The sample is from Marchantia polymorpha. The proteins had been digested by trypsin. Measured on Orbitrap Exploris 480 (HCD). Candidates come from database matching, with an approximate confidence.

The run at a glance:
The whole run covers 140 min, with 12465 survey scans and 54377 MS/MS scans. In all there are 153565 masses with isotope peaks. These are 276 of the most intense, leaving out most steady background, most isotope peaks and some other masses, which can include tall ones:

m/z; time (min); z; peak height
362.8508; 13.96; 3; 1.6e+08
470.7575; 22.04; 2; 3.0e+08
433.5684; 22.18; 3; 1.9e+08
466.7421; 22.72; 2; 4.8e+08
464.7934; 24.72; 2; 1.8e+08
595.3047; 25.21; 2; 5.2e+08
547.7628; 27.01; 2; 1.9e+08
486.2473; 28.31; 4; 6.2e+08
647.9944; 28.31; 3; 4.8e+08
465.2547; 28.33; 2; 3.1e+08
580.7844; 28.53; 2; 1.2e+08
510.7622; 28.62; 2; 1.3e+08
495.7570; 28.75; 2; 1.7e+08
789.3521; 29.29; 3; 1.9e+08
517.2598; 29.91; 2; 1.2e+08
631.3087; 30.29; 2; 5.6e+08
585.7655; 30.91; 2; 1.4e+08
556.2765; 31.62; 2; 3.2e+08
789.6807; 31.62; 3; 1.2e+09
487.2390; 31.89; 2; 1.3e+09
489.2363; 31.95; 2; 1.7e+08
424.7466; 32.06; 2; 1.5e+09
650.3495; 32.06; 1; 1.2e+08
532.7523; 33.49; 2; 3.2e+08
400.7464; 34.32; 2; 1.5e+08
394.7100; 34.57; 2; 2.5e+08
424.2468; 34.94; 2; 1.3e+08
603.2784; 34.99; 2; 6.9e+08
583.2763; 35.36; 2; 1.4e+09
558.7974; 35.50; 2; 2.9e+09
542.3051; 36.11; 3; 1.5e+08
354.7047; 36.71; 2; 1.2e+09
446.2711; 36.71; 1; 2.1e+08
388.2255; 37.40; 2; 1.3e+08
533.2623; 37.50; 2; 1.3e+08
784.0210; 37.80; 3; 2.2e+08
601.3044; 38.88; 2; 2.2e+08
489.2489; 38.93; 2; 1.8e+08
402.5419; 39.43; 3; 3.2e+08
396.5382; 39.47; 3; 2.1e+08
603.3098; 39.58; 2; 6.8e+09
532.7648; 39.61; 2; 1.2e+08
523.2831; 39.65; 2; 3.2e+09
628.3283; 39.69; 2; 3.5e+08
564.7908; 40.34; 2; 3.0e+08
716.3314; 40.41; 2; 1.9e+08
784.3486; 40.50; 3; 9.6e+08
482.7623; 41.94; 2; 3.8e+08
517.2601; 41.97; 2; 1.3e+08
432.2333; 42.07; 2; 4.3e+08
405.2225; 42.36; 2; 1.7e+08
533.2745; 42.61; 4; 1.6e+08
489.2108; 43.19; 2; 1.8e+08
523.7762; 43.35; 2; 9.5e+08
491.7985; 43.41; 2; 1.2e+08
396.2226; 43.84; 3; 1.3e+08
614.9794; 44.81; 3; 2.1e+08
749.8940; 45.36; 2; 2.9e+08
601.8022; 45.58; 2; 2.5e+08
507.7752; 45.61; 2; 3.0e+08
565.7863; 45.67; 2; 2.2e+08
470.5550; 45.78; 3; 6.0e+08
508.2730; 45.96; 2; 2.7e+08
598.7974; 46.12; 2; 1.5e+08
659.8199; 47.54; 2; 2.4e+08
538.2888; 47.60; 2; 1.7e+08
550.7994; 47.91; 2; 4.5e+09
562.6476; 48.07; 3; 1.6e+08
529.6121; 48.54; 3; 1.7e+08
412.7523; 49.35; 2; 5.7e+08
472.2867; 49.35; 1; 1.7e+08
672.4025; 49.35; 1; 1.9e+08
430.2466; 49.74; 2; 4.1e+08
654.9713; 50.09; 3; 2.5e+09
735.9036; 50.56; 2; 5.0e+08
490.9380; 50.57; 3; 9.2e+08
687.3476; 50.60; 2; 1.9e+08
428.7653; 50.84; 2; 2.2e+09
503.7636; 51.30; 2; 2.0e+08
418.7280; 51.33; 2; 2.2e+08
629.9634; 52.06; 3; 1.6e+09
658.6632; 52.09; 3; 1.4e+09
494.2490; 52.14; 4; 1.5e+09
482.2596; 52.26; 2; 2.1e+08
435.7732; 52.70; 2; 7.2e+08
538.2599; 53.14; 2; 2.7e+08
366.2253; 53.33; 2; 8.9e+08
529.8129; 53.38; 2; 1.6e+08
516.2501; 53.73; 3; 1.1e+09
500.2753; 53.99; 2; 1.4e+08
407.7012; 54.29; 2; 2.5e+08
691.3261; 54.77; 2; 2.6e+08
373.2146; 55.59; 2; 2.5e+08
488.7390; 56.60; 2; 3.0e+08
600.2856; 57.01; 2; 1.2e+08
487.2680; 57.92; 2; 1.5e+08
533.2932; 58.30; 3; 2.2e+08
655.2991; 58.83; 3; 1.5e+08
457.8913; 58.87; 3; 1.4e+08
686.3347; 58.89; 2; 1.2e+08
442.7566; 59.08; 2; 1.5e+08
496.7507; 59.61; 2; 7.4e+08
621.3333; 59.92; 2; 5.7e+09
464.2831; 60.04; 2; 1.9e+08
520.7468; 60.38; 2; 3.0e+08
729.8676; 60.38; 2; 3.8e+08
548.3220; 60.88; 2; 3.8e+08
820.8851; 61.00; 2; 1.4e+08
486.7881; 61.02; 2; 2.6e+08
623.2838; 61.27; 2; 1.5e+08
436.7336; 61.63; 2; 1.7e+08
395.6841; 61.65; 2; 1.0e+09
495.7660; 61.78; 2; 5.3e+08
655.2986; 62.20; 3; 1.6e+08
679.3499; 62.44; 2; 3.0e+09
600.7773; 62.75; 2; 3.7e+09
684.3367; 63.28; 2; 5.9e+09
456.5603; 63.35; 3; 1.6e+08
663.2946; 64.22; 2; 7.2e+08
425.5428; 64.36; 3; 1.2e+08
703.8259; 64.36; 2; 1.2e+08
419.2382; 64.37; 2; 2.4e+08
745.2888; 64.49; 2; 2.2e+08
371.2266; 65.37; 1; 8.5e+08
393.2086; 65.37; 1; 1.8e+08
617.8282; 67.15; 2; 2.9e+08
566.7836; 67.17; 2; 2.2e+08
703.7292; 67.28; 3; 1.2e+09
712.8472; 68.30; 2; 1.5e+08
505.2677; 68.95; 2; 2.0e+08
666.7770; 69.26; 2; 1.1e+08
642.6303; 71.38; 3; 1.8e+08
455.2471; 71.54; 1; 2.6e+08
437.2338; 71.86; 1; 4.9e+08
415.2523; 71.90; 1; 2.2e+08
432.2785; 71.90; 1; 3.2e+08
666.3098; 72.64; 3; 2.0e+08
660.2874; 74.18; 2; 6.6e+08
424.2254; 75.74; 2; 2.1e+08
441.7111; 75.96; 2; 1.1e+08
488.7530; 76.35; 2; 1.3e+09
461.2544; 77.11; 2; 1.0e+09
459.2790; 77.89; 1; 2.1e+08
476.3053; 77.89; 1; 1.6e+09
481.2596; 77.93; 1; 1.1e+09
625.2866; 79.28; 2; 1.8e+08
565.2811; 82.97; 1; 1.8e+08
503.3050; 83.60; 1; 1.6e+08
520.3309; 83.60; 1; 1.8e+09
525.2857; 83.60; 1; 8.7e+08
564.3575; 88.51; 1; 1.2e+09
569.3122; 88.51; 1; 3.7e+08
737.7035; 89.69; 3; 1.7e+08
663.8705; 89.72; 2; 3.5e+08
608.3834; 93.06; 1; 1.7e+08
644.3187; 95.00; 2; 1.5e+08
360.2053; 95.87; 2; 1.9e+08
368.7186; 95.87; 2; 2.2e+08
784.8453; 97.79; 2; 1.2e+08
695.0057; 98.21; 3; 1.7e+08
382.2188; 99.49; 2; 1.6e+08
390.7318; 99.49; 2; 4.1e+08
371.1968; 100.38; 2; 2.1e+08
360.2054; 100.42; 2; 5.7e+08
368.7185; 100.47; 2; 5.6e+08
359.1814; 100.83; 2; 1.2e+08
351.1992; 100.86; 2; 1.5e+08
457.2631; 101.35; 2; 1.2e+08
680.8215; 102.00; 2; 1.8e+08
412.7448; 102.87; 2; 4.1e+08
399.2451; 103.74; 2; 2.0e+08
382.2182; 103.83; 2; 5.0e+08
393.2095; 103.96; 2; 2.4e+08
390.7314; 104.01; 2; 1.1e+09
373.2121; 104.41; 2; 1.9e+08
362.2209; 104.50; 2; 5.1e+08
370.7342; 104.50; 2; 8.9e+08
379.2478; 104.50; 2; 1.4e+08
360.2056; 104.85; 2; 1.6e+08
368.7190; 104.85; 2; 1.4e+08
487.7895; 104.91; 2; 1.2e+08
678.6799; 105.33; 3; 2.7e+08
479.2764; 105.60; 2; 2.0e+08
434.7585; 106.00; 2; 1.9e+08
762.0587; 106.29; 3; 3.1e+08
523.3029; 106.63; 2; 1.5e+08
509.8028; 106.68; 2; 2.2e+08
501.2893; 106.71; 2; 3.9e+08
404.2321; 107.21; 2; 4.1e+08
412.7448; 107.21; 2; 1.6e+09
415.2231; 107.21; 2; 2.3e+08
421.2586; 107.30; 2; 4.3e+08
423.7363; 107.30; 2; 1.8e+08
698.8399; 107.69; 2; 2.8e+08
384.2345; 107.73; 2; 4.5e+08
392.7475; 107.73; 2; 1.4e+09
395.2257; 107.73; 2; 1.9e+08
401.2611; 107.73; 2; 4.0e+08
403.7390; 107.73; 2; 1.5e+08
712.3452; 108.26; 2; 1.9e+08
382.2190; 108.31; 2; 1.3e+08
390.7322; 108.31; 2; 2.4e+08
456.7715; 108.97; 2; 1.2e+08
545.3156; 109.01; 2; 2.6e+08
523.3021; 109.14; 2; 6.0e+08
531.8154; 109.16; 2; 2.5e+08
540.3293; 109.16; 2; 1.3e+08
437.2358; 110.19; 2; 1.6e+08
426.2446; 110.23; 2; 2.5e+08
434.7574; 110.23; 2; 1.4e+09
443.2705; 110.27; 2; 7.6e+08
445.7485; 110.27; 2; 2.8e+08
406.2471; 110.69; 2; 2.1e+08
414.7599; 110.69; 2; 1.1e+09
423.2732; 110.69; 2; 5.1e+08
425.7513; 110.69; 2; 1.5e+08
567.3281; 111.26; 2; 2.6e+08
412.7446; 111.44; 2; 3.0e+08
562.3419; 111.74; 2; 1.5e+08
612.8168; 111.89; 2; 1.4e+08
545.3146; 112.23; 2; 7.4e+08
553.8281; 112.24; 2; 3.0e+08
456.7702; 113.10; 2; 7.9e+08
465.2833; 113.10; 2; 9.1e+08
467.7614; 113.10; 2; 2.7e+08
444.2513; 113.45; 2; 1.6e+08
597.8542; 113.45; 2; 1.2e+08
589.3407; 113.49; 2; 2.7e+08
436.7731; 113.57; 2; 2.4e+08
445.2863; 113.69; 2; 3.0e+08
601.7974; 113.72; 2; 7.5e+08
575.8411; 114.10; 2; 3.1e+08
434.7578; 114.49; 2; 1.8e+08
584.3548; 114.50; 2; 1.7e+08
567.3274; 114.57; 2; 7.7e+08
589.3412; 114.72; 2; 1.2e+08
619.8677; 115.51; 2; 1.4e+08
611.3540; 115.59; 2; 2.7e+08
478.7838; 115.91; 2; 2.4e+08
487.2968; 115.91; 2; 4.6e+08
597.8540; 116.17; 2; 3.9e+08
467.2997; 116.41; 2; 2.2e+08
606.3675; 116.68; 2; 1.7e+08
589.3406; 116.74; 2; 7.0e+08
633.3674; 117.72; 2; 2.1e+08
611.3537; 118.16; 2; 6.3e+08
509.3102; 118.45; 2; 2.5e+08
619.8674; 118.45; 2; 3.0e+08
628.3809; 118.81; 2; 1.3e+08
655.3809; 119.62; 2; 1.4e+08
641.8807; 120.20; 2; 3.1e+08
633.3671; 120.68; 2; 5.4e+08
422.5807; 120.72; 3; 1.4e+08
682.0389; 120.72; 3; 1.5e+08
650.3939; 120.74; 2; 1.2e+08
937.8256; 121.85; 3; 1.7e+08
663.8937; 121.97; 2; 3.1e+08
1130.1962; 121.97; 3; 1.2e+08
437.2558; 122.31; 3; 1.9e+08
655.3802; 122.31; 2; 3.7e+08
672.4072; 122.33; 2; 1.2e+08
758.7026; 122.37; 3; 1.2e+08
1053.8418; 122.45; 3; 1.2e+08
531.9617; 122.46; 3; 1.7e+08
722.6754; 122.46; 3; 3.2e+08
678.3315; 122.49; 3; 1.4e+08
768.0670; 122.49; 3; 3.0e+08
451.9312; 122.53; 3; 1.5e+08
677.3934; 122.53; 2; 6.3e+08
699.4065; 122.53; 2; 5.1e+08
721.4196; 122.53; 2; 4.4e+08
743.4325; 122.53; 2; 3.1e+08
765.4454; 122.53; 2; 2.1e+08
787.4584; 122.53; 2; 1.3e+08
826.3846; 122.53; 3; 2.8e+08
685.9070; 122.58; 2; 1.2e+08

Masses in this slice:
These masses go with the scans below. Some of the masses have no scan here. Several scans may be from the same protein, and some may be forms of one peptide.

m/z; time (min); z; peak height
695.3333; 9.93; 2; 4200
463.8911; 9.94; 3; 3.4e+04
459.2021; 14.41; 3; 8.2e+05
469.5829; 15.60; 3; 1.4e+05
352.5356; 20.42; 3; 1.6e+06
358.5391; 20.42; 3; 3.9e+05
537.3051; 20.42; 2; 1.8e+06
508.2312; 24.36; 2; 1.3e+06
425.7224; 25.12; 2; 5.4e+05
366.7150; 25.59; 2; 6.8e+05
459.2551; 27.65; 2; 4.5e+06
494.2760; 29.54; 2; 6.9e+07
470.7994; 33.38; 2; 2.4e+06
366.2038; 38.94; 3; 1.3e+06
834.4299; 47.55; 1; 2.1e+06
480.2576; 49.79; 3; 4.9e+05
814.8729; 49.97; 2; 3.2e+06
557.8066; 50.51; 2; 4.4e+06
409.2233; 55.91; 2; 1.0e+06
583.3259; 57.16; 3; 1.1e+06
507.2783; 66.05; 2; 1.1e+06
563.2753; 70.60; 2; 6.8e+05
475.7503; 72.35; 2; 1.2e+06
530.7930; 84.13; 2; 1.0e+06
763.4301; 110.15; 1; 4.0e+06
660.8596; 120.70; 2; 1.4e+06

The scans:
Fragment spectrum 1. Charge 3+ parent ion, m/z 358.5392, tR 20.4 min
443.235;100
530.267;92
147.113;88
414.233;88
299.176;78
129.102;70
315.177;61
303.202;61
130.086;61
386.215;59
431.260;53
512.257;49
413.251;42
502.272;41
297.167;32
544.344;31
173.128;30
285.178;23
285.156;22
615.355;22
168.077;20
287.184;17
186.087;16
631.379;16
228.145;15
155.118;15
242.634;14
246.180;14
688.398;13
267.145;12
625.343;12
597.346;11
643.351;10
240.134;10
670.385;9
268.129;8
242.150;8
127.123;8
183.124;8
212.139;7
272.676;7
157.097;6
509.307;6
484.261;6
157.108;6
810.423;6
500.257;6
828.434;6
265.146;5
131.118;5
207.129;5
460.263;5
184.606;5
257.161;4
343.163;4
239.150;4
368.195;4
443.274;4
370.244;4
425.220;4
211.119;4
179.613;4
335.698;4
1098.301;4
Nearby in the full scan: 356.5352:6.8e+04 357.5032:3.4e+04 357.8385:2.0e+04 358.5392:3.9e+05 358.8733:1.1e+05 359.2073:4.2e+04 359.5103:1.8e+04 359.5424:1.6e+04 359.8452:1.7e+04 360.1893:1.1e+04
Proposed peptide: RASAGSLQGVK (near certain, 99%)
Peak identities: [(147.11, "y1"), (246.18, "y2"), (303.20, "y3"), (431.26, "y4"), (544.34, "y5"), (272.68, "y5^2+"), (631.38, "y6"), (688.40, "y7"), (228.15, "b2"), (315.18, "b3"), (386.22, "b4"), (443.24, "b5"), (530.27, "b6"), (643.35, "b7"), (828.43, "b9"), (129.10, "y1-H2O"), (130.09, "y1-NH3"), (413.25, "y4-H2O"), (414.23, "y4-NH3"), (670.39, "y7-H2O"), (335.70, "y7-H2O^2+"), (211.12, "b2-NH3"), (297.17, "b3-H2O"), (184.61, "b4-H2O^2+"), (425.22, "b5-H2O"), (512.26, "b6-H2O"), (625.34, "b7-H2O"), (810.42, "b9-H2O"), (287.18, "a3"), (502.27, "a6"), (615.36, "a7"), (157.10, "int GV"), (186.09, "int QG"), (242.15, "int LQ"), (285.16, "int QGV")]

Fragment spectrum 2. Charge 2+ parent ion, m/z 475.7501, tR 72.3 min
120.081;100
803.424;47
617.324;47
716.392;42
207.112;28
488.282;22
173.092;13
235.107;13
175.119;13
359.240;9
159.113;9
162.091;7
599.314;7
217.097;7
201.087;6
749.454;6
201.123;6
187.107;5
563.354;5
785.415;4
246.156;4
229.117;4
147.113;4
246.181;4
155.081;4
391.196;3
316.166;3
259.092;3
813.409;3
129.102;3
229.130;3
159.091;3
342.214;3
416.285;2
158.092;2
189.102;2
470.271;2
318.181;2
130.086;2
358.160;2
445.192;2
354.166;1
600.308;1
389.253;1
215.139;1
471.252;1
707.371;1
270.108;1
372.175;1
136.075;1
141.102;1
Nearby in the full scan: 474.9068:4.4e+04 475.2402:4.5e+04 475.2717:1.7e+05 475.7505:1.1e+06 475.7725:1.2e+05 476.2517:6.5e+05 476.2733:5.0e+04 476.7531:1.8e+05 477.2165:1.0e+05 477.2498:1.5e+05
Proposed peptide: FSVEELAR (near certain, 99%)
Peak identities: [(175.12, "y1"), (246.16, "y2"), (359.24, "y3"), (488.28, "y4"), (617.32, "y5"), (716.39, "y6"), (803.42, "y7"), (235.11, "b2"), (158.09, "y1-NH3"), (229.13, "y2-NH3"), (342.21, "y3-NH3"), (470.27, "y4-H2O"), (471.25, "y4-NH3"), (599.31, "y5-H2O"), (785.42, "y7-H2O"), (217.10, "b2-H2O"), (316.17, "b3-H2O"), (207.11, "a2"), (159.11, "int SV-CO"), (187.11, "int SV"), (201.12, "int VE-CO"), (229.12, "int VE"), (259.09, "int EE"), (354.17, "int EEL-H2O"), (358.16, "int VEE"), (372.18, "int EEL"), (445.19, "int SVEE"), (120.08, "imm(F)")]

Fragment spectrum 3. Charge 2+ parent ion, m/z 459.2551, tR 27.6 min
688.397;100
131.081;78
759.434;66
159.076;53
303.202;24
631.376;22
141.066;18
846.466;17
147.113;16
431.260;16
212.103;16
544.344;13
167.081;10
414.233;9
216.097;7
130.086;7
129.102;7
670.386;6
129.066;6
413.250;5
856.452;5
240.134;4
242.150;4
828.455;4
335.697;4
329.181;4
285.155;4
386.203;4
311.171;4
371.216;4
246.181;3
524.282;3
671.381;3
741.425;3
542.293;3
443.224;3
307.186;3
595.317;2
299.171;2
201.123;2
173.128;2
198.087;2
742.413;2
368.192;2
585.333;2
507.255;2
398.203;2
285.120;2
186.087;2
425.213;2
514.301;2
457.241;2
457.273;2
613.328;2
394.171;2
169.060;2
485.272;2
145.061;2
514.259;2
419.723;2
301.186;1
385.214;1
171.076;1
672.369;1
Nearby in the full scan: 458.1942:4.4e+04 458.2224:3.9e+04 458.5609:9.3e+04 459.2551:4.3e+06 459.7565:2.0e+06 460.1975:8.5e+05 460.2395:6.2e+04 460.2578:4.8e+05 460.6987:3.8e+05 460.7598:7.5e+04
Against scan 1, this peptide measures about 156.10 Da lighter. Recurring here: scan 1's y1, y2, y3, y4, y5, y6 and y7. Shifted by that mass: scan 1's b3 to 159.08 (b2 here).
Proposed peptide: ASAGSLQGVK (near certain, 99%)
Peak identities: [(147.11, "y1"), (246.18, "y2"), (303.20, "y3"), (431.26, "y4"), (544.34, "y5"), (631.38, "y6"), (688.40, "y7"), (759.43, "y8"), (846.47, "y9"), (159.08, "b2"), (129.10, "y1-H2O"), (130.09, "y1-NH3"), (413.25, "y4-H2O"), (414.23, "y4-NH3"), (307.19, "y6-H2O^2+"), (670.39, "y7-H2O"), (335.70, "y7-H2O^2+"), (741.43, "y8-H2O"), (742.41, "y8-NH3"), (371.22, "y8-H2O^2+"), (828.46, "y9-H2O"), (141.07, "b2-H2O"), (212.10, "b3-H2O"), (131.08, "a2"), (129.07, "int AG"), (145.06, "int GS"), (173.13, "int SL-CO"), (186.09, "int QG"), (198.09, "int SAG-H2O"), (201.12, "int SL"), (216.10, "int SAG"), (242.15, "int LQ"), (285.16, "int QGV"), (299.17, "int LQG"), (311.17, "int SLQ-H2O"), (329.18, "int SLQ"), (386.20, "int GSLQ")]

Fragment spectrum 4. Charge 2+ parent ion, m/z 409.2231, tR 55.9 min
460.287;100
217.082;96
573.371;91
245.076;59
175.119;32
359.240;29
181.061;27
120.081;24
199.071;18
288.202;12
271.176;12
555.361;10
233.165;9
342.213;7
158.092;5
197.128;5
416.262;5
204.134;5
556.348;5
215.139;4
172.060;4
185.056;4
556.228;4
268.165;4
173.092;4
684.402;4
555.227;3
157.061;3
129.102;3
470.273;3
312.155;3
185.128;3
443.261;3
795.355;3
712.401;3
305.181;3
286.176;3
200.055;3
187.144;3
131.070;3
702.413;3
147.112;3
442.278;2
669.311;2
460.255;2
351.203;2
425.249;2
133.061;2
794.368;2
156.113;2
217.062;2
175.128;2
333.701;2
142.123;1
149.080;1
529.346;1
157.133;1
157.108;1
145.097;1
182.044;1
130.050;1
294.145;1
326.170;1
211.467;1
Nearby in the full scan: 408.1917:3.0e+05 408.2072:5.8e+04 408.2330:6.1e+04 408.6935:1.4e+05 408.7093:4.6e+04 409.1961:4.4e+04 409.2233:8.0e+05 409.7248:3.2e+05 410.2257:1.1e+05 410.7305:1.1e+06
Proposed peptide: DELTALR (near certain, 99%)
Peak identities: [(175.12, "y1"), (288.20, "y2"), (359.24, "y3"), (460.29, "y4"), (573.37, "y5"), (702.41, "y6"), (245.08, "b2"), (157.11, "y1-H2O"), (158.09, "y1-NH3"), (271.18, "y2-NH3"), (342.21, "y3-NH3"), (442.28, "y4-H2O"), (443.26, "y4-NH3"), (555.36, "y5-H2O"), (556.35, "y5-NH3"), (684.40, "y6-H2O"), (217.08, "a2"), (145.10, "int TA-CO"), (157.13, "int AL-CO"), (173.09, "int TA"), (185.13, "int AL"), (187.14, "int LT-CO"), (197.13, "int LT-H2O"), (215.14, "int LT"), (268.17, "int LTA-H2O"), (286.18, "int LTA")]

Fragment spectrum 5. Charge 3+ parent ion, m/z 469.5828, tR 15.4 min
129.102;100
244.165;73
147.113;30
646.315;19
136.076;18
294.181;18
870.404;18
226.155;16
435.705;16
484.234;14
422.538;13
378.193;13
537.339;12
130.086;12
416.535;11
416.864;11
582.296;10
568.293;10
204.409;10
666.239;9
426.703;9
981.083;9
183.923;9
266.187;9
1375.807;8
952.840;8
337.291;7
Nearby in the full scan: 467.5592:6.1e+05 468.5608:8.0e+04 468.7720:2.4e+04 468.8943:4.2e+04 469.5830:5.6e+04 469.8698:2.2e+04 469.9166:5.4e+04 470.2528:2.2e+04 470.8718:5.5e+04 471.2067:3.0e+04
Proposed peptide: KGSAGTSGHSPPVPK (very likely, 90%)
Peak identities: [(147.11, "y1"), (244.17, "y2"), (537.34, "y5"), (646.32, "b8"), (870.40, "b10"), (435.71, "b10^2+"), (484.23, "b11^2+"), (582.30, "b13^2+"), (129.10, "y1-H2O"), (130.09, "y1-NH3"), (226.16, "y2-H2O"), (426.70, "b10-H2O^2+"), (294.18, "int PPV")]

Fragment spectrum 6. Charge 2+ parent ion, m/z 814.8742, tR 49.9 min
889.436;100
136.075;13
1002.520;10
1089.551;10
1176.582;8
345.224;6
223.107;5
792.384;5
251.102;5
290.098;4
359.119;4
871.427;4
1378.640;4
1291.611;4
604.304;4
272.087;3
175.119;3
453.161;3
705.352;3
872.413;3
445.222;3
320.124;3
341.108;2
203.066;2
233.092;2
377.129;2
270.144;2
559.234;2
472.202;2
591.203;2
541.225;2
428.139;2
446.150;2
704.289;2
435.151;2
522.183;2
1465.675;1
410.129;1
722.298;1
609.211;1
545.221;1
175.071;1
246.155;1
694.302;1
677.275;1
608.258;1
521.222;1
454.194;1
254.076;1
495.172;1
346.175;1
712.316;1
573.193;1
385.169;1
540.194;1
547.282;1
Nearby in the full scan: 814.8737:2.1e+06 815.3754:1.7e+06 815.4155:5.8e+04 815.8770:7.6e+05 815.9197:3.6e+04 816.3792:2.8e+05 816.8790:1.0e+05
Proposed peptide: YSSDSSLPSTGSDVAR (near certain, 99%)
Peak identities: [(175.12, "y1"), (246.16, "y2"), (345.22, "y3"), (547.28, "y5"), (604.30, "y6"), (705.35, "y7"), (792.38, "y8"), (889.44, "y9"), (445.22, "y9^2+"), (1002.52, "y10"), (1089.55, "y11"), (1176.58, "y12"), (1291.61, "y13"), (1378.64, "y14"), (1465.68, "y15"), (251.10, "b2"), (453.16, "b4"), (540.19, "b5"), (871.43, "y9-H2O"), (872.41, "y9-NH3"), (233.09, "b2-H2O"), (320.12, "b3-H2O"), (435.15, "b4-H2O"), (522.18, "b5-H2O"), (609.21, "b6-H2O"), (722.30, "b7-H2O"), (223.11, "a2"), (175.07, "int SS"), (203.07, "int SD"), (272.09, "int SSD-H2O"), (290.10, "int SSD"), (377.13, "int SSDS"), (545.22, "int PSTGSD"), (136.08, "imm(Y)")]

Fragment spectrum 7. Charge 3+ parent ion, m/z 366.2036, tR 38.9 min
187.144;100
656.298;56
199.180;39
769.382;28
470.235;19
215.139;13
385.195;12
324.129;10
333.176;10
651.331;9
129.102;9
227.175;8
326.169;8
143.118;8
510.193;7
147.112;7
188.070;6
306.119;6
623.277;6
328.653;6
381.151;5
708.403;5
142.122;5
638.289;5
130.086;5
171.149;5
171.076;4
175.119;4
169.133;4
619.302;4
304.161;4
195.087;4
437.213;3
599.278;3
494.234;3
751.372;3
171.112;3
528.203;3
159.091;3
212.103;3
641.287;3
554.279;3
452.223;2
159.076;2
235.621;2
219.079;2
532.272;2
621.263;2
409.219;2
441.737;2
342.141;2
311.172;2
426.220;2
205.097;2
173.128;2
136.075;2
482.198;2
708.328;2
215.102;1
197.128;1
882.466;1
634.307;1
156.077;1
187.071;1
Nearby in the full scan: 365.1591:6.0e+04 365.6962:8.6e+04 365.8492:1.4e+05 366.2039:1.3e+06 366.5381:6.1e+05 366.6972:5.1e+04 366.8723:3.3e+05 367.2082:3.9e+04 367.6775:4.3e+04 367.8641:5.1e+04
Proposed peptide: TLLLGEHGEK (near certain, 99%)
Peak identities: [(147.11, "y1"), (333.18, "y3"), (470.24, "y4"), (235.62, "y4^2+"), (599.28, "y5"), (656.30, "y6"), (328.65, "y6^2+"), (769.38, "y7"), (385.20, "y7^2+"), (882.47, "y8"), (441.74, "y8^2+"), (215.14, "b2"), (129.10, "y1-H2O"), (130.09, "y1-NH3"), (452.22, "y4-H2O"), (638.29, "y6-H2O"), (751.37, "y7-H2O"), (197.13, "b2-H2O"), (187.14, "a2"), (143.12, "int LG-CO"), (159.08, "int GE-CO"), (171.11, "int LG"), (187.07, "int GE"), (195.09, "int HG"), (199.18, "int LL-CO"), (227.18, "int LL"), (306.12, "int GEH-H2O"), (324.13, "int GEH"), (381.15, "int GEHG"), (437.21, "int LGEH")]

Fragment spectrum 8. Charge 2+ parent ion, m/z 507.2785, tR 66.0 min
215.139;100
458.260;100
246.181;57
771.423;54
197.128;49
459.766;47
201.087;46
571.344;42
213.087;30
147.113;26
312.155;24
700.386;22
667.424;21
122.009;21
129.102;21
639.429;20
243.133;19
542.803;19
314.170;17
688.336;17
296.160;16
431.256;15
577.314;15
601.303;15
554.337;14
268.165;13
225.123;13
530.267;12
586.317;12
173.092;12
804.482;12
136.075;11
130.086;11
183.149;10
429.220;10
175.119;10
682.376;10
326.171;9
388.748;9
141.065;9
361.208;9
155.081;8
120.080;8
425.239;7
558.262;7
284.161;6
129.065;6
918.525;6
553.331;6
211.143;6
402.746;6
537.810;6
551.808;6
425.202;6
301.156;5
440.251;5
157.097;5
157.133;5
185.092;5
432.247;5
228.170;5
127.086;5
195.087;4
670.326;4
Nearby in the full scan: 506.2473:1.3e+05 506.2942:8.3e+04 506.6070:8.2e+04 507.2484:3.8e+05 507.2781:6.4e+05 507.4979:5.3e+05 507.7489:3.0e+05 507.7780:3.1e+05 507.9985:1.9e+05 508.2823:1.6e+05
Proposed peptide: ELAELPDVK (near certain, 99%)
Peak identities: [(147.11, "y1"), (246.18, "y2"), (361.21, "y3"), (458.26, "y4"), (571.34, "y5"), (700.39, "y6"), (771.42, "y7"), (243.13, "b2"), (314.17, "b3"), (129.10, "y1-H2O"), (130.09, "y1-NH3"), (228.17, "y2-H2O"), (440.25, "y4-H2O"), (553.33, "y5-H2O"), (682.38, "y6-H2O"), (225.12, "b2-H2O"), (296.16, "b3-H2O"), (425.20, "b4-H2O"), (215.14, "a2"), (173.09, "int AE-CO"), (183.15, "int LP-CO"), (185.09, "int PD-CO"), (201.09, "int AE"), (211.14, "int LP"), (213.09, "int PD"), (312.16, "int PDV"), (326.17, "int LPD"), (425.24, "int LPDV")]

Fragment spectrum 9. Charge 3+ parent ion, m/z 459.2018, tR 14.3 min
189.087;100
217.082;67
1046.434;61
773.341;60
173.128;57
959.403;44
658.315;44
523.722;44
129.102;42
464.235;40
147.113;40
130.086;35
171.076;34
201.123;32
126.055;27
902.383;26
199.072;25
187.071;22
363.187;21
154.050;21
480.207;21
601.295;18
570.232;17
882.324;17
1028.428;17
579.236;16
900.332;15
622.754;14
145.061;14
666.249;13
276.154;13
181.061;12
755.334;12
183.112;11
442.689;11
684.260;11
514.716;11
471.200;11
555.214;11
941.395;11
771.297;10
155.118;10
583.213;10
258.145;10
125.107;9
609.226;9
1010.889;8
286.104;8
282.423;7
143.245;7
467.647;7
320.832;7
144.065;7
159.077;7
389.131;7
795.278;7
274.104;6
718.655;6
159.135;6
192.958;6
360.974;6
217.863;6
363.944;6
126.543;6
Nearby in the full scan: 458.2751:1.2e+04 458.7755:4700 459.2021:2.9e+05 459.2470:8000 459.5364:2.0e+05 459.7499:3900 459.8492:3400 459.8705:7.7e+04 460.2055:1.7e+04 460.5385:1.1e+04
Proposed peptide: not identified

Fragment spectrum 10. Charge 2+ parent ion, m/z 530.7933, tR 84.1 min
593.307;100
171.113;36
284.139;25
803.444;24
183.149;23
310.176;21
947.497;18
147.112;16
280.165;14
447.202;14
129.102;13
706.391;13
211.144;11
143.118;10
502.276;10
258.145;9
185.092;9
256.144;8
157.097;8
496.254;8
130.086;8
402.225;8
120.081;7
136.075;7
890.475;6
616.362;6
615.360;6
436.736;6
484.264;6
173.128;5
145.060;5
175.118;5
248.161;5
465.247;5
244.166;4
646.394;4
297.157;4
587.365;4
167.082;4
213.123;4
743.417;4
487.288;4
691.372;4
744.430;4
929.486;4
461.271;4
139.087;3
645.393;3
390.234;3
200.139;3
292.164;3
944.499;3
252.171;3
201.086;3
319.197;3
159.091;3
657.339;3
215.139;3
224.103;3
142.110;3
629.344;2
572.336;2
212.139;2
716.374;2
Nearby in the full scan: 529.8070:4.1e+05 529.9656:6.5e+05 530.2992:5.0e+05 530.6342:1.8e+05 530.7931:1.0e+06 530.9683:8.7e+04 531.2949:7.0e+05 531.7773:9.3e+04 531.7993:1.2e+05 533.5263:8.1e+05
Proposed peptide: LGSPLPWYK (near certain, 99%)
Peak identities: [(147.11, "y1"), (310.18, "y2"), (496.25, "y3"), (593.31, "y4"), (297.16, "y4^2+"), (706.39, "y5"), (803.44, "y6"), (402.23, "y6^2+"), (890.48, "y7"), (947.50, "y8"), (171.11, "b2"), (258.15, "b3"), (129.10, "y1-H2O"), (130.09, "y1-NH3"), (292.16, "y2-H2O"), (436.74, "y7-H2O^2+"), (929.49, "y8-H2O"), (465.25, "y8-H2O^2+"), (143.12, "a2"), (145.06, "int GS"), (157.10, "int SP-CO"), (167.08, "int SP-H2O"), (183.15, "int PL-CO"), (185.09, "int SP"), (211.14, "int PL"), (256.14, "int PW-CO"), (284.14, "int PW"), (447.20, "int PWY"), (657.34, "int PLPWY"), (136.08, "imm(Y)"), (159.09, "imm(W)")]
Further peaks fit a co-eluting peptide: RFPTLQAELAAAATK/3 at m/z 529.97, with y2 248.16, y3 319.20, y4 390.23, y5 461.27, b4 502.28, b5 615.36, y7 645.39, b6 743.42

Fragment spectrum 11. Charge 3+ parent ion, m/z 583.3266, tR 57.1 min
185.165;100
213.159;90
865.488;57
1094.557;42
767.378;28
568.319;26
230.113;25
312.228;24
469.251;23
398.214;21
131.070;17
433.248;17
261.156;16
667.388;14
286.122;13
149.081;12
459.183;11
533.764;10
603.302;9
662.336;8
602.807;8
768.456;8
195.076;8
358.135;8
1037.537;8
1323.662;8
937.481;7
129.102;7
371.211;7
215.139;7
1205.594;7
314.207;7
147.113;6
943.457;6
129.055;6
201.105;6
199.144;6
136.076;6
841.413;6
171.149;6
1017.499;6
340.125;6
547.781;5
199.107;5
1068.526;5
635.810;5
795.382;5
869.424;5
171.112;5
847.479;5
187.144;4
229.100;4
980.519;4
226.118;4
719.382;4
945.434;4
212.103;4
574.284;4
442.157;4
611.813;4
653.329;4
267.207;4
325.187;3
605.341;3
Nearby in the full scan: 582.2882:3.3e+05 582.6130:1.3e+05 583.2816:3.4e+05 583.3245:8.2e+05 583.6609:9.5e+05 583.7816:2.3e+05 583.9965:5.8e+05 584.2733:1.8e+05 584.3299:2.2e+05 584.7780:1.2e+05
Proposed peptide: IVVITQGGDPTVVAHGGK (near certain, 99%)
Peak identities: [(147.11, "y1"), (261.16, "y3"), (398.21, "y4"), (469.25, "y5"), (568.32, "y6"), (667.39, "y7"), (865.49, "y9"), (433.25, "y9^2+"), (980.52, "y10"), (1037.54, "y11"), (1094.56, "y12"), (547.78, "y12^2+"), (611.81, "y13^2+"), (1323.66, "y14"), (662.34, "y14^2+"), (213.16, "b2"), (312.23, "b3"), (768.46, "b8"), (129.10, "y1-H2O"), (847.48, "y9-H2O"), (1205.59, "y13-NH3"), (602.81, "y13-H2O^2+"), (603.30, "y13-NH3^2+"), (653.33, "y14-H2O^2+"), (185.17, "a2"), (171.11, "int VA"), (171.15, "int VV-CO"), (187.14, "int IT-CO"), (199.11, "int PT"), (199.14, "int VV"), (212.10, "int TQ-H2O"), (215.14, "int IT"), (230.11, "int TQ"), (314.21, "int VIT"), (358.14, "int QGGD"), (605.34, "int PTVVAH")]

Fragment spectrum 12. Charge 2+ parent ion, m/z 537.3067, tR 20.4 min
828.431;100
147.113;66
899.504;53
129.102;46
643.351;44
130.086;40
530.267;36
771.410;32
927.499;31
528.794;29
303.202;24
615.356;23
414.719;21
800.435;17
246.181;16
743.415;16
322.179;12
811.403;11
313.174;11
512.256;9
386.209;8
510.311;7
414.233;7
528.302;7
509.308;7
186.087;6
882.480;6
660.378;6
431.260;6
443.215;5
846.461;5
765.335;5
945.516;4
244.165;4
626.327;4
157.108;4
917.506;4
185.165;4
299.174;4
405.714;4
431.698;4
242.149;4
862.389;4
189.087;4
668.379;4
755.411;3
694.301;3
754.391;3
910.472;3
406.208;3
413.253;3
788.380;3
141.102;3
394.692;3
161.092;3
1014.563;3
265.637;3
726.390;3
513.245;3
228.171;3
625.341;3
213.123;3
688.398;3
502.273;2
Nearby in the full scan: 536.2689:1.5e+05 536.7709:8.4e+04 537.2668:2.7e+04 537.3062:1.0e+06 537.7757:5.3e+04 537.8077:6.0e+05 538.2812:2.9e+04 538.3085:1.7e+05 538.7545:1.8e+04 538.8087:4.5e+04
The same neutral mass as scan 1, at another charge and at about the same time. Recurring here: that scan's b6, b7, b9, y1, y2, y3, y4 and y7.
Proposed peptide: RASAGSLQGVK (near certain, 99%)
Peak identities: [(147.11, "y1"), (246.18, "y2"), (303.20, "y3"), (431.26, "y4"), (688.40, "y7"), (846.46, "y9"), (917.51, "y10"), (530.27, "b6"), (265.64, "b6^2+"), (643.35, "b7"), (322.18, "b7^2+"), (771.41, "b8"), (828.43, "b9"), (414.72, "b9^2+"), (927.50, "b10"), (129.10, "y1-H2O"), (130.09, "y1-NH3"), (228.17, "y2-H2O"), (413.25, "y4-H2O"), (414.23, "y4-NH3"), (512.26, "b6-H2O"), (513.25, "b6-NH3"), (625.34, "b7-H2O"), (626.33, "b7-NH3"), (313.17, "b7-H2O^2+"), (811.40, "b9-NH3"), (405.71, "b9-H2O^2+"), (406.21, "b9-NH3^2+"), (910.47, "b10-NH3"), (502.27, "a6"), (615.36, "a7"), (743.42, "a8"), (800.44, "a9"), (899.50, "a10"), (528.30, "precursor-H2O^2+"), (528.79, "precursor-NH3^2+"), (186.09, "int QG"), (242.15, "int LQ")]

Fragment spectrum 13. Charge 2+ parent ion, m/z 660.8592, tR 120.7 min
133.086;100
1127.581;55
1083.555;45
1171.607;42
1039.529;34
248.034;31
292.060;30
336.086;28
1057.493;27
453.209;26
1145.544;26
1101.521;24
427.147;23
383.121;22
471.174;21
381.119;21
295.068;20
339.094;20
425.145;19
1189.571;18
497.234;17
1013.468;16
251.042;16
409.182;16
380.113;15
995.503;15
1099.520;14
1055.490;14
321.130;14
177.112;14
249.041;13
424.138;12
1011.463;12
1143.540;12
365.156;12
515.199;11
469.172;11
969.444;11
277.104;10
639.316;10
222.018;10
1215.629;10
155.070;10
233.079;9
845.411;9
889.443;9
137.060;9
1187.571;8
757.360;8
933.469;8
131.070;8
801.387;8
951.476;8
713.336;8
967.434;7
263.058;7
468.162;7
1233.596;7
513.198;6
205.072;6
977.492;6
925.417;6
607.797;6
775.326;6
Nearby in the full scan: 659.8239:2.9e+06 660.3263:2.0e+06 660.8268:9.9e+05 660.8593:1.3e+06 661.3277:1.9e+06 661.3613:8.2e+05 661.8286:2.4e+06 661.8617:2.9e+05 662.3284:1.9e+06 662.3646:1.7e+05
Proposed peptide: unassigned

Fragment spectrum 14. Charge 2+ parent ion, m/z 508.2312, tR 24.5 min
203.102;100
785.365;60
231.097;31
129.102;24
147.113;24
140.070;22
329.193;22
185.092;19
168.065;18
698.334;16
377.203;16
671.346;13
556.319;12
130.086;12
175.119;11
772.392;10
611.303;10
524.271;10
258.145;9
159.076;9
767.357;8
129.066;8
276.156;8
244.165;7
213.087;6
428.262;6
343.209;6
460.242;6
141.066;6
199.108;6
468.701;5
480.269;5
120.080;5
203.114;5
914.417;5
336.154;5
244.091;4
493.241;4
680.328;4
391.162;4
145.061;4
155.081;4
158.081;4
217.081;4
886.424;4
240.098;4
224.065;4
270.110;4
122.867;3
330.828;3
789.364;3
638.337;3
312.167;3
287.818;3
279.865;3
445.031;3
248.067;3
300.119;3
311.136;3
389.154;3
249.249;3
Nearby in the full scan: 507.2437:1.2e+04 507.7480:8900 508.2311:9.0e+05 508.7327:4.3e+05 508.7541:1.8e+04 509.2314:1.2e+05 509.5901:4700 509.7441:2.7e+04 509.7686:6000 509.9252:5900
Proposed peptide: TESSSFTEK (near certain, 99%)
Peak identities: [(147.11, "y1"), (276.16, "y2"), (377.20, "y3"), (524.27, "y4"), (611.30, "y5"), (698.33, "y6"), (785.37, "y7"), (914.42, "y8"), (231.10, "b2"), (129.10, "y1-H2O"), (130.09, "y1-NH3"), (258.15, "y2-H2O"), (680.33, "y6-H2O"), (767.36, "y7-H2O"), (213.09, "b2-H2O"), (300.12, "b3-H2O"), (203.10, "a2"), (217.08, "int ES"), (336.15, "int SFT"), (120.08, "imm(F)")]

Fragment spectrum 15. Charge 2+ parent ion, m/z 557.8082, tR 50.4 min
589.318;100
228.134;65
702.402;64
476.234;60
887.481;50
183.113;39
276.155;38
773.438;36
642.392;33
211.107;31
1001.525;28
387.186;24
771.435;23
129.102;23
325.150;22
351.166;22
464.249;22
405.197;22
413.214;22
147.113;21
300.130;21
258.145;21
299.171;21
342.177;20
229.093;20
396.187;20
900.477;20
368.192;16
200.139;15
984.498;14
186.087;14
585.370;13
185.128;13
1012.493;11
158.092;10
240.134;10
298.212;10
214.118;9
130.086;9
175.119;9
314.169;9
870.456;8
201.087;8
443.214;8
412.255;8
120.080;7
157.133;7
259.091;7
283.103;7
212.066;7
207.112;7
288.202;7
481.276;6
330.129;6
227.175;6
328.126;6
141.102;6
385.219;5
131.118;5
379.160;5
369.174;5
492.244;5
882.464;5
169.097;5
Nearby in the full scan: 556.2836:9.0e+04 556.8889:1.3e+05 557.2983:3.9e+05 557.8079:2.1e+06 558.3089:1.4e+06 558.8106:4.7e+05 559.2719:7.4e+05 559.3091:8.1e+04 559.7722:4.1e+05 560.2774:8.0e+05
Proposed peptide: LNNAILAEEK (near certain, 99%)
Peak identities: [(147.11, "y1"), (276.16, "y2"), (405.20, "y3"), (476.23, "y4"), (589.32, "y5"), (702.40, "y6"), (773.44, "y7"), (887.48, "y8"), (1001.53, "y9"), (228.13, "b2"), (342.18, "b3"), (413.21, "b4"), (129.10, "y1-H2O"), (130.09, "y1-NH3"), (258.15, "y2-H2O"), (387.19, "y3-H2O"), (870.46, "y8-NH3"), (984.50, "y9-NH3"), (211.11, "b2-NH3"), (325.15, "b3-NH3"), (396.19, "b4-NH3"), (200.14, "a2"), (385.22, "a4"), (157.13, "int AI-CO"), (158.09, "int NA-CO"), (185.13, "int AI"), (186.09, "int NA"), (201.09, "int AE"), (227.18, "int IL"), (229.09, "int NN"), (259.09, "int EE"), (298.21, "int AIL"), (299.17, "int NAI"), (300.13, "int NNA"), (314.17, "int LAE"), (330.13, "int AEE"), (412.26, "int NAIL"), (443.21, "int LAEE")]

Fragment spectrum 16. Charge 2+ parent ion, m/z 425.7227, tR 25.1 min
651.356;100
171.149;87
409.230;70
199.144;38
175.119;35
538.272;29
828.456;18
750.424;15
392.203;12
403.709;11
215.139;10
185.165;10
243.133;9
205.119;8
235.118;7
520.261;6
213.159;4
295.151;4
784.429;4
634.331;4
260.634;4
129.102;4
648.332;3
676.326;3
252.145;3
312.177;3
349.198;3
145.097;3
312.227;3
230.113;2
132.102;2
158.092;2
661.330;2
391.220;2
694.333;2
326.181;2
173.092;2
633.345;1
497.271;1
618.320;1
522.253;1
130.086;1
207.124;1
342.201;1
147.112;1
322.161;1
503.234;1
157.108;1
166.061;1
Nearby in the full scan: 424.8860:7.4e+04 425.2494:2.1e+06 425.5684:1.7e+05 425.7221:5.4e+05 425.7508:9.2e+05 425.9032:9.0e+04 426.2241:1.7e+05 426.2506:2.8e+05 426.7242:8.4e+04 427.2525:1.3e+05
Proposed peptide: no reliable match
Some peaks fit a peptide that may have been co-isolated: VVIEPHR/2 at m/z 425.25, with y1 175.12, b2 199.14, y2 312.18, b3 312.23, y3 409.23, y4 538.27, y5 651.36, y6 750.42

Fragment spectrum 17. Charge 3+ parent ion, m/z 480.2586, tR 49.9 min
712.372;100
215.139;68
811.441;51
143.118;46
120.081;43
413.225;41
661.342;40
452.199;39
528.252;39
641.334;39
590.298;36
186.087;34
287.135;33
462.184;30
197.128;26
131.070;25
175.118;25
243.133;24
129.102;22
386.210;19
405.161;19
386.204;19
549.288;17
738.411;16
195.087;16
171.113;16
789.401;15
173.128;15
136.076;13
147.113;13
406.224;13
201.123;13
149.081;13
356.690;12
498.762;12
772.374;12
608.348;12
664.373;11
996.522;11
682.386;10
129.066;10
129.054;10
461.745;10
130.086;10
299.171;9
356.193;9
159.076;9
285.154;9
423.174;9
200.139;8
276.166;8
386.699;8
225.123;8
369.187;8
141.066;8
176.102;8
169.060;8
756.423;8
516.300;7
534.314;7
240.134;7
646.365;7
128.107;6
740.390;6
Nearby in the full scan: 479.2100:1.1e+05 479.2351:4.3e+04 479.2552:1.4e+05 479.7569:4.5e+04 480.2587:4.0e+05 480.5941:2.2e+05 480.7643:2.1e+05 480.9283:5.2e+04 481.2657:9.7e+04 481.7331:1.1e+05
Proposed peptide: ELVTGQVAIDHTR (near certain, 99%)
Peak identities: [(175.12, "y1"), (276.17, "y2"), (413.23, "y3"), (528.25, "y4"), (641.33, "y5"), (712.37, "y6"), (356.69, "y6^2+"), (811.44, "y7"), (406.22, "y7^2+"), (996.52, "y9"), (498.76, "y9^2+"), (549.29, "y10^2+"), (243.13, "b2"), (461.75, "y8-NH3^2+"), (646.37, "y12-H2O^2+"), (225.12, "b2-H2O"), (215.14, "a2"), (141.07, "int TG-H2O"), (143.12, "int VA-CO"), (159.08, "int TG"), (171.11, "int VA"), (173.13, "int VT-CO"), (186.09, "int GQ"), (201.12, "int VT"), (285.15, "int GQV"), (287.14, "int TGQ"), (299.17, "int QVA"), (356.19, "int GQVA"), (386.20, "int VTGQ")]

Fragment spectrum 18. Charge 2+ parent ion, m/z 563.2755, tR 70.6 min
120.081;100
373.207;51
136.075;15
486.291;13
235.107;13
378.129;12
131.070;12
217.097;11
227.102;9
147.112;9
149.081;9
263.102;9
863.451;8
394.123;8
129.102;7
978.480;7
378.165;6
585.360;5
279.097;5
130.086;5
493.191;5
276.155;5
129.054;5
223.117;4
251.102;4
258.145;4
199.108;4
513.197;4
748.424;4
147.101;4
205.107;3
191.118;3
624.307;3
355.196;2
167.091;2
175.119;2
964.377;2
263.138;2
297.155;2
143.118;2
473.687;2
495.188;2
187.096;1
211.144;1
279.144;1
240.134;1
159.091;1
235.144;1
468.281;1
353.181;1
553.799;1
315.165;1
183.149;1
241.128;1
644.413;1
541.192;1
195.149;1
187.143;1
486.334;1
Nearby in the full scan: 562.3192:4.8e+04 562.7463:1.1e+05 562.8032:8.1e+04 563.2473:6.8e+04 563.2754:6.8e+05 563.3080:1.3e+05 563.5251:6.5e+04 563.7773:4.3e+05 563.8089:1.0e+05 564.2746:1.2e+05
Proposed peptide: FDDYVLPEK (near certain, 99%)
Peak identities: [(147.11, "y1"), (276.16, "y2"), (373.21, "y3"), (486.29, "y4"), (585.36, "y5"), (748.42, "y6"), (863.45, "y7"), (978.48, "y8"), (263.10, "b2"), (378.13, "b3"), (541.19, "b4"), (129.10, "y1-H2O"), (130.09, "y1-NH3"), (258.15, "y2-H2O"), (355.20, "y3-H2O"), (468.28, "y4-H2O"), (235.11, "a2"), (513.20, "a4"), (183.15, "int LP-CO"), (199.11, "int PE-CO"), (211.14, "int LP"), (227.10, "int PE"), (235.14, "int YV-CO"), (251.10, "int DY-CO"), (263.14, "int YV"), (279.10, "int DY"), (378.17, "int DYV"), (394.12, "int DDY"), (493.19, "int DDYV"), (120.08, "imm(F)"), (136.08, "imm(Y)")]

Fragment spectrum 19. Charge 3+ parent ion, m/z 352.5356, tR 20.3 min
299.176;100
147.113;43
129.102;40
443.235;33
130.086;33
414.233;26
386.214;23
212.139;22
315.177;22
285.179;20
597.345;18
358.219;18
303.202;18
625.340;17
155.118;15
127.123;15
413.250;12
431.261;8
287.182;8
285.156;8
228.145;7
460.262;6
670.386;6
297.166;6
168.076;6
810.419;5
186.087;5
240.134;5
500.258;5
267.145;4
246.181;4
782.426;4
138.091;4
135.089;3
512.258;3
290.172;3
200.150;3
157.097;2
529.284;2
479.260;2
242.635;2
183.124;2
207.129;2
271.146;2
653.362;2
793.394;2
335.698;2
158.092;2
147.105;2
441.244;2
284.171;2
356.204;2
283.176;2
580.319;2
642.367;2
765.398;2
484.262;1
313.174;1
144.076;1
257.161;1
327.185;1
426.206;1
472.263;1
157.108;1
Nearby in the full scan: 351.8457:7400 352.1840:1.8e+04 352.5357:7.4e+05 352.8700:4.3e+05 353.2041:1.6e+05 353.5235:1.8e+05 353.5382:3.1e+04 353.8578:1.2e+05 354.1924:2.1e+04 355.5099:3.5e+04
Compared with scan 1, this peptide measures about 18.01 Da lighter. Shared peaks include that scan's b2, b3, b4, b5, y1, y2, y3 and y4. Shifted by that mass: scan 1's b6 to 512.26, b7 to 625.34, b9 to 810.42, y7 to 670.39.
Proposed peptide: RASAGS[Dehydrated]LQGVK (very likely, 90%)
Peak identities: [(147.11, "y1"), (246.18, "y2"), (303.20, "y3"), (431.26, "y4"), (670.39, "y7"), (335.70, "y7^2+"), (228.15, "b2"), (315.18, "b3"), (158.09, "b3^2+"), (386.21, "b4"), (443.24, "b5"), (512.26, "b6"), (625.34, "b7"), (313.17, "b7^2+"), (810.42, "b9"), (129.10, "y1-H2O"), (130.09, "y1-NH3"), (413.25, "y4-H2O"), (414.23, "y4-NH3"), (653.36, "y7-NH3"), (327.19, "y7-NH3^2+"), (441.24, "y10-H2O^2+"), (297.17, "b3-H2O"), (426.21, "b5-NH3"), (793.39, "b9-NH3"), (200.15, "a2"), (287.18, "a3"), (358.22, "a4"), (484.26, "a6"), (597.35, "a7"), (782.43, "a9"), (157.10, "int GV"), (186.09, "int QG"), (240.13, "int GS[Dehydrated]L"), (285.16, "int QGV")]

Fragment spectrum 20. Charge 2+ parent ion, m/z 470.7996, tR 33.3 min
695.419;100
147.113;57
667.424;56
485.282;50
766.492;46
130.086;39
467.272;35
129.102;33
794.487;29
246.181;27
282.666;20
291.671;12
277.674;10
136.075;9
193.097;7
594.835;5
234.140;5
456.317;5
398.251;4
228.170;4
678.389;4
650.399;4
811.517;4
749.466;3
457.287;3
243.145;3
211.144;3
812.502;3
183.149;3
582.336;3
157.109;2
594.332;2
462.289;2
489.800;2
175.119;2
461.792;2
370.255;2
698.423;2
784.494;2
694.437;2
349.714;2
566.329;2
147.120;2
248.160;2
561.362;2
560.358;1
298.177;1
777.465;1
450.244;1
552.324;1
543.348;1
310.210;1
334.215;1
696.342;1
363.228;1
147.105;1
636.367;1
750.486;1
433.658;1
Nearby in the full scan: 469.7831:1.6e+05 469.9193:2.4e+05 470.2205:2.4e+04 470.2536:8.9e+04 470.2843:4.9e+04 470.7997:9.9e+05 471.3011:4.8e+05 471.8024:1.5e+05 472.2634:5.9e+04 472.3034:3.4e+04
Proposed peptide: RGAISPLVK (near certain, 99%)
Peak identities: [(147.11, "y1"), (246.18, "y2"), (456.32, "y4"), (543.35, "y5"), (784.49, "y8"), (398.25, "b4"), (485.28, "b5"), (243.15, "b5^2+"), (582.34, "b6"), (291.67, "b6^2+"), (695.42, "b7"), (794.49, "b8"), (129.10, "y1-H2O"), (130.09, "y1-NH3"), (228.17, "y2-H2O"), (467.27, "b5-H2O"), (234.14, "b5-H2O^2+"), (282.67, "b6-H2O^2+"), (678.39, "b7-NH3"), (777.47, "b8-NH3"), (370.26, "a4"), (457.29, "a5"), (667.42, "a7"), (766.49, "a8"), (461.79, "precursor-H2O^2+"), (462.29, "precursor-NH3^2+"), (183.15, "int PL-CO"), (211.14, "int PL"), (298.18, "int ISP"), (310.21, "int PLV")]

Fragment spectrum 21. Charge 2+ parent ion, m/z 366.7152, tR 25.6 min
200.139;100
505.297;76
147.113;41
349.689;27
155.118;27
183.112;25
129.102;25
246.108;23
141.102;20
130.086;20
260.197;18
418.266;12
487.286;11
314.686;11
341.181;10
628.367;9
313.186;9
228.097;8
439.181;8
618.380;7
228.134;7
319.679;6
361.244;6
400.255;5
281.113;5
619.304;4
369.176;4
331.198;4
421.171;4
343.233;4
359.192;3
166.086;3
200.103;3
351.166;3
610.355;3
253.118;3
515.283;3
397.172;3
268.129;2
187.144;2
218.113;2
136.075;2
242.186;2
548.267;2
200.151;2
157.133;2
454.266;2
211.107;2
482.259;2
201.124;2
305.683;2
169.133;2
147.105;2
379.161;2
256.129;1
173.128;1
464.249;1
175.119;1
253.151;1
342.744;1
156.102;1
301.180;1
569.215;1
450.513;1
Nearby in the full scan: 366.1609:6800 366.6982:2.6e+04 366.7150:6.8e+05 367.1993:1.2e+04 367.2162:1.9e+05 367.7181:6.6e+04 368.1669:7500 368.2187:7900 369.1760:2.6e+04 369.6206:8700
Proposed peptide: NISGTIK (very likely, 95%)
Peak identities: [(147.11, "y1"), (260.20, "y2"), (361.24, "y3"), (418.27, "y4"), (505.30, "y5"), (253.15, "y5^2+"), (618.38, "y6"), (228.13, "b2"), (129.10, "y1-H2O"), (130.09, "y1-NH3"), (242.19, "y2-H2O"), (343.23, "y3-H2O"), (400.26, "y4-H2O"), (201.12, "y4-NH3^2+"), (487.29, "y5-H2O"), (301.18, "y6-NH3^2+"), (211.11, "b2-NH3"), (200.14, "a2"), (228.10, "int SGT-H2O"), (246.11, "int SGT"), (359.19, "int ISGT")]

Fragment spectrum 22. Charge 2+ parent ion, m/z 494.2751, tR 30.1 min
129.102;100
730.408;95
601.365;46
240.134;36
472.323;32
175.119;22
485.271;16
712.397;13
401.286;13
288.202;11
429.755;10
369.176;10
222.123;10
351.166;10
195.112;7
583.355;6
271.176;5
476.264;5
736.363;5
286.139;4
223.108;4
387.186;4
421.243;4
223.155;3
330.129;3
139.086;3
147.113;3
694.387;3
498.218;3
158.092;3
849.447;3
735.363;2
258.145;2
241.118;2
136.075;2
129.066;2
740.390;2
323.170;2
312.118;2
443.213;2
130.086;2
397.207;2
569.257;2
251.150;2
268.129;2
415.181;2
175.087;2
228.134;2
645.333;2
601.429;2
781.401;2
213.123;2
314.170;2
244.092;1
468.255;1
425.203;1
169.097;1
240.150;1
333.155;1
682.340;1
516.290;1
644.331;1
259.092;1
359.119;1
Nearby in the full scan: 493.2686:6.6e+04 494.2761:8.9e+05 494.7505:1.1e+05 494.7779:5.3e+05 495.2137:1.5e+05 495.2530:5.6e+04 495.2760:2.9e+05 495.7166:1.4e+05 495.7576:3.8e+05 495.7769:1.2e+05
Proposed peptide: EKEEALLR (near certain, 99%)
Peak identities: [(175.12, "y1"), (288.20, "y2"), (401.29, "y3"), (472.32, "y4"), (601.37, "y5"), (730.41, "y6"), (429.76, "y7^2+"), (258.15, "b2"), (387.19, "b3"), (158.09, "y1-NH3"), (271.18, "y2-NH3"), (583.36, "y5-H2O"), (712.40, "y6-H2O"), (421.24, "y7-NH3^2+"), (240.13, "b2-H2O"), (241.12, "b2-NH3"), (369.18, "b3-H2O"), (498.22, "b4-H2O"), (569.26, "b5-H2O"), (682.34, "b6-H2O"), (485.27, "precursor-H2O^2+"), (259.09, "int EE"), (312.12, "int EEA-H2O"), (314.17, "int EAL"), (330.13, "int EEA"), (443.21, "int EEAL")]

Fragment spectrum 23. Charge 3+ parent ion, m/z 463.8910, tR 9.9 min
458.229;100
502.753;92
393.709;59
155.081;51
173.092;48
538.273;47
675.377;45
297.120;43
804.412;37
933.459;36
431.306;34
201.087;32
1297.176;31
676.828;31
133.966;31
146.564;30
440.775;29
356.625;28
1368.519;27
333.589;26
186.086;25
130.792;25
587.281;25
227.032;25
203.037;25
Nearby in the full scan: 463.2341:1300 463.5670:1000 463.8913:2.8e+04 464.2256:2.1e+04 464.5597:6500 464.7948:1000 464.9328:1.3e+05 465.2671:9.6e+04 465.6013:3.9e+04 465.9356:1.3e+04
Proposed peptide: EANAAEEEDKKR (near certain, 99%)
Peak identities: [(431.31, "y3"), (675.38, "y5"), (804.41, "y6"), (933.46, "y7"), (502.75, "y8^2+"), (538.27, "y9^2+"), (201.09, "b2"), (393.71, "y6-H2O^2+"), (458.23, "y7-H2O^2+"), (297.12, "b3-H2O"), (173.09, "a2"), (186.09, "int AN")]

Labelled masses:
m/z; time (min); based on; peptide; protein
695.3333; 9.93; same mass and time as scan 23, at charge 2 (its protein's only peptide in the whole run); EANAAEEEDKKR; C3H1-type domain-containing protein (A0A176W5J0) (rests on one peptide)
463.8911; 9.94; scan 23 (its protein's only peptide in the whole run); EANAAEEEDKKR; C3H1-type domain-containing protein (A0A176W5J0) (rests on one peptide)
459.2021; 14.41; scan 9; unassigned; -
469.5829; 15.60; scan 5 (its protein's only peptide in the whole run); KGSAGTSGHSPPVPK; DNA helicase (A0A176VR81) (rests on one peptide)
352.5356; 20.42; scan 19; RASAGS[Dehydrated]LQGVK; non-specific serine/threonine protein kinase (A0AAF6B169)
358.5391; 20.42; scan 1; RASAGSLQGVK; non-specific serine/threonine protein kinase (A0AAF6B169)
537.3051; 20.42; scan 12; RASAGSLQGVK; non-specific serine/threonine protein kinase (A0AAF6B169)
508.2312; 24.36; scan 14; TESSSFTEK; non-specific serine/threonine protein kinase (A0AAF6B169)
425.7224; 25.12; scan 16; unassigned; -
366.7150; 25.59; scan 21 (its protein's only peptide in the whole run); NISGTIK; 3-phosphoshikimate 1-carboxyvinyltransferase (A0A176WSA0) (rests on one peptide)
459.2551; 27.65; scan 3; ASAGSLQGVK; non-specific serine/threonine protein kinase (A0AAF6B169)
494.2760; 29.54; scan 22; EKEEALLR; RING-type E3 ubiquitin transferase (A0A176VN66)
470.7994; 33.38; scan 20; RGAISPLVK; RING-type E3 ubiquitin transferase (A0A176VN66)
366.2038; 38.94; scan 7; TLLLGEHGEK; RING-type E3 ubiquitin transferase (A0A176VN66)
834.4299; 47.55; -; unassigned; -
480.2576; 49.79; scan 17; ELVTGQVAIDHTR; non-specific serine/threonine protein kinase (A0AAF6B169)
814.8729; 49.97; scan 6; YSSDSSLPSTGSDVAR; non-specific serine/threonine protein kinase (A0AAF6B169)
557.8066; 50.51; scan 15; LNNAILAEEK; Adenosine kinase (A0A176VX86)
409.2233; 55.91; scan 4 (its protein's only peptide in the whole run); DELTALR; Uncharacterized protein (A0A176W323) (rests on one peptide)
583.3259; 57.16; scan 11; IVVITQGGDPTVVAHGGK; Adenosine kinase (A0A176VX86)
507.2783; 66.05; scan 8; ELAELPDVK; Adenosine kinase (A0A176VX86)
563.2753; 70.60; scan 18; FDDYVLPEK; non-specific serine/threonine protein kinase (A0AAF6B169)
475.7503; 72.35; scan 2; FSVEELAR; non-specific serine/threonine protein kinase (A0AAF6B169)
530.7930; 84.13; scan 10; LGSPLPWYK; non-specific serine/threonine protein kinase (A0AAF6B169)
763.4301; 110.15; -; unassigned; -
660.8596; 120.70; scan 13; unassigned; -

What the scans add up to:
- Scans 1, 2, 3, 6, 10, 12, 14, 17, 18 and 19: 8 peptides of non-specific serine/threonine protein kinase (Mp_3g15720, A0AAF6B169). These scans cover residues 198-206, 488-495, 529-539, 598-606, 701-713, 793-801 and 823-838 of its 853 residues.
- Scans 7, 20 and 22: 3 peptides of RING-type E3 ubiquitin transferase (AXG93_2318s1000, A0A176VN66). These scans cover residues 208-215, 540-548 and 919-928 of its 1014 residues.
- Scans 8, 11 and 15: 3 peptides of Adenosine kinase (AXG93_48s1130, A0A176VX86). These scans cover residues 41-50, 57-65 and 265-282 of its 349 residues.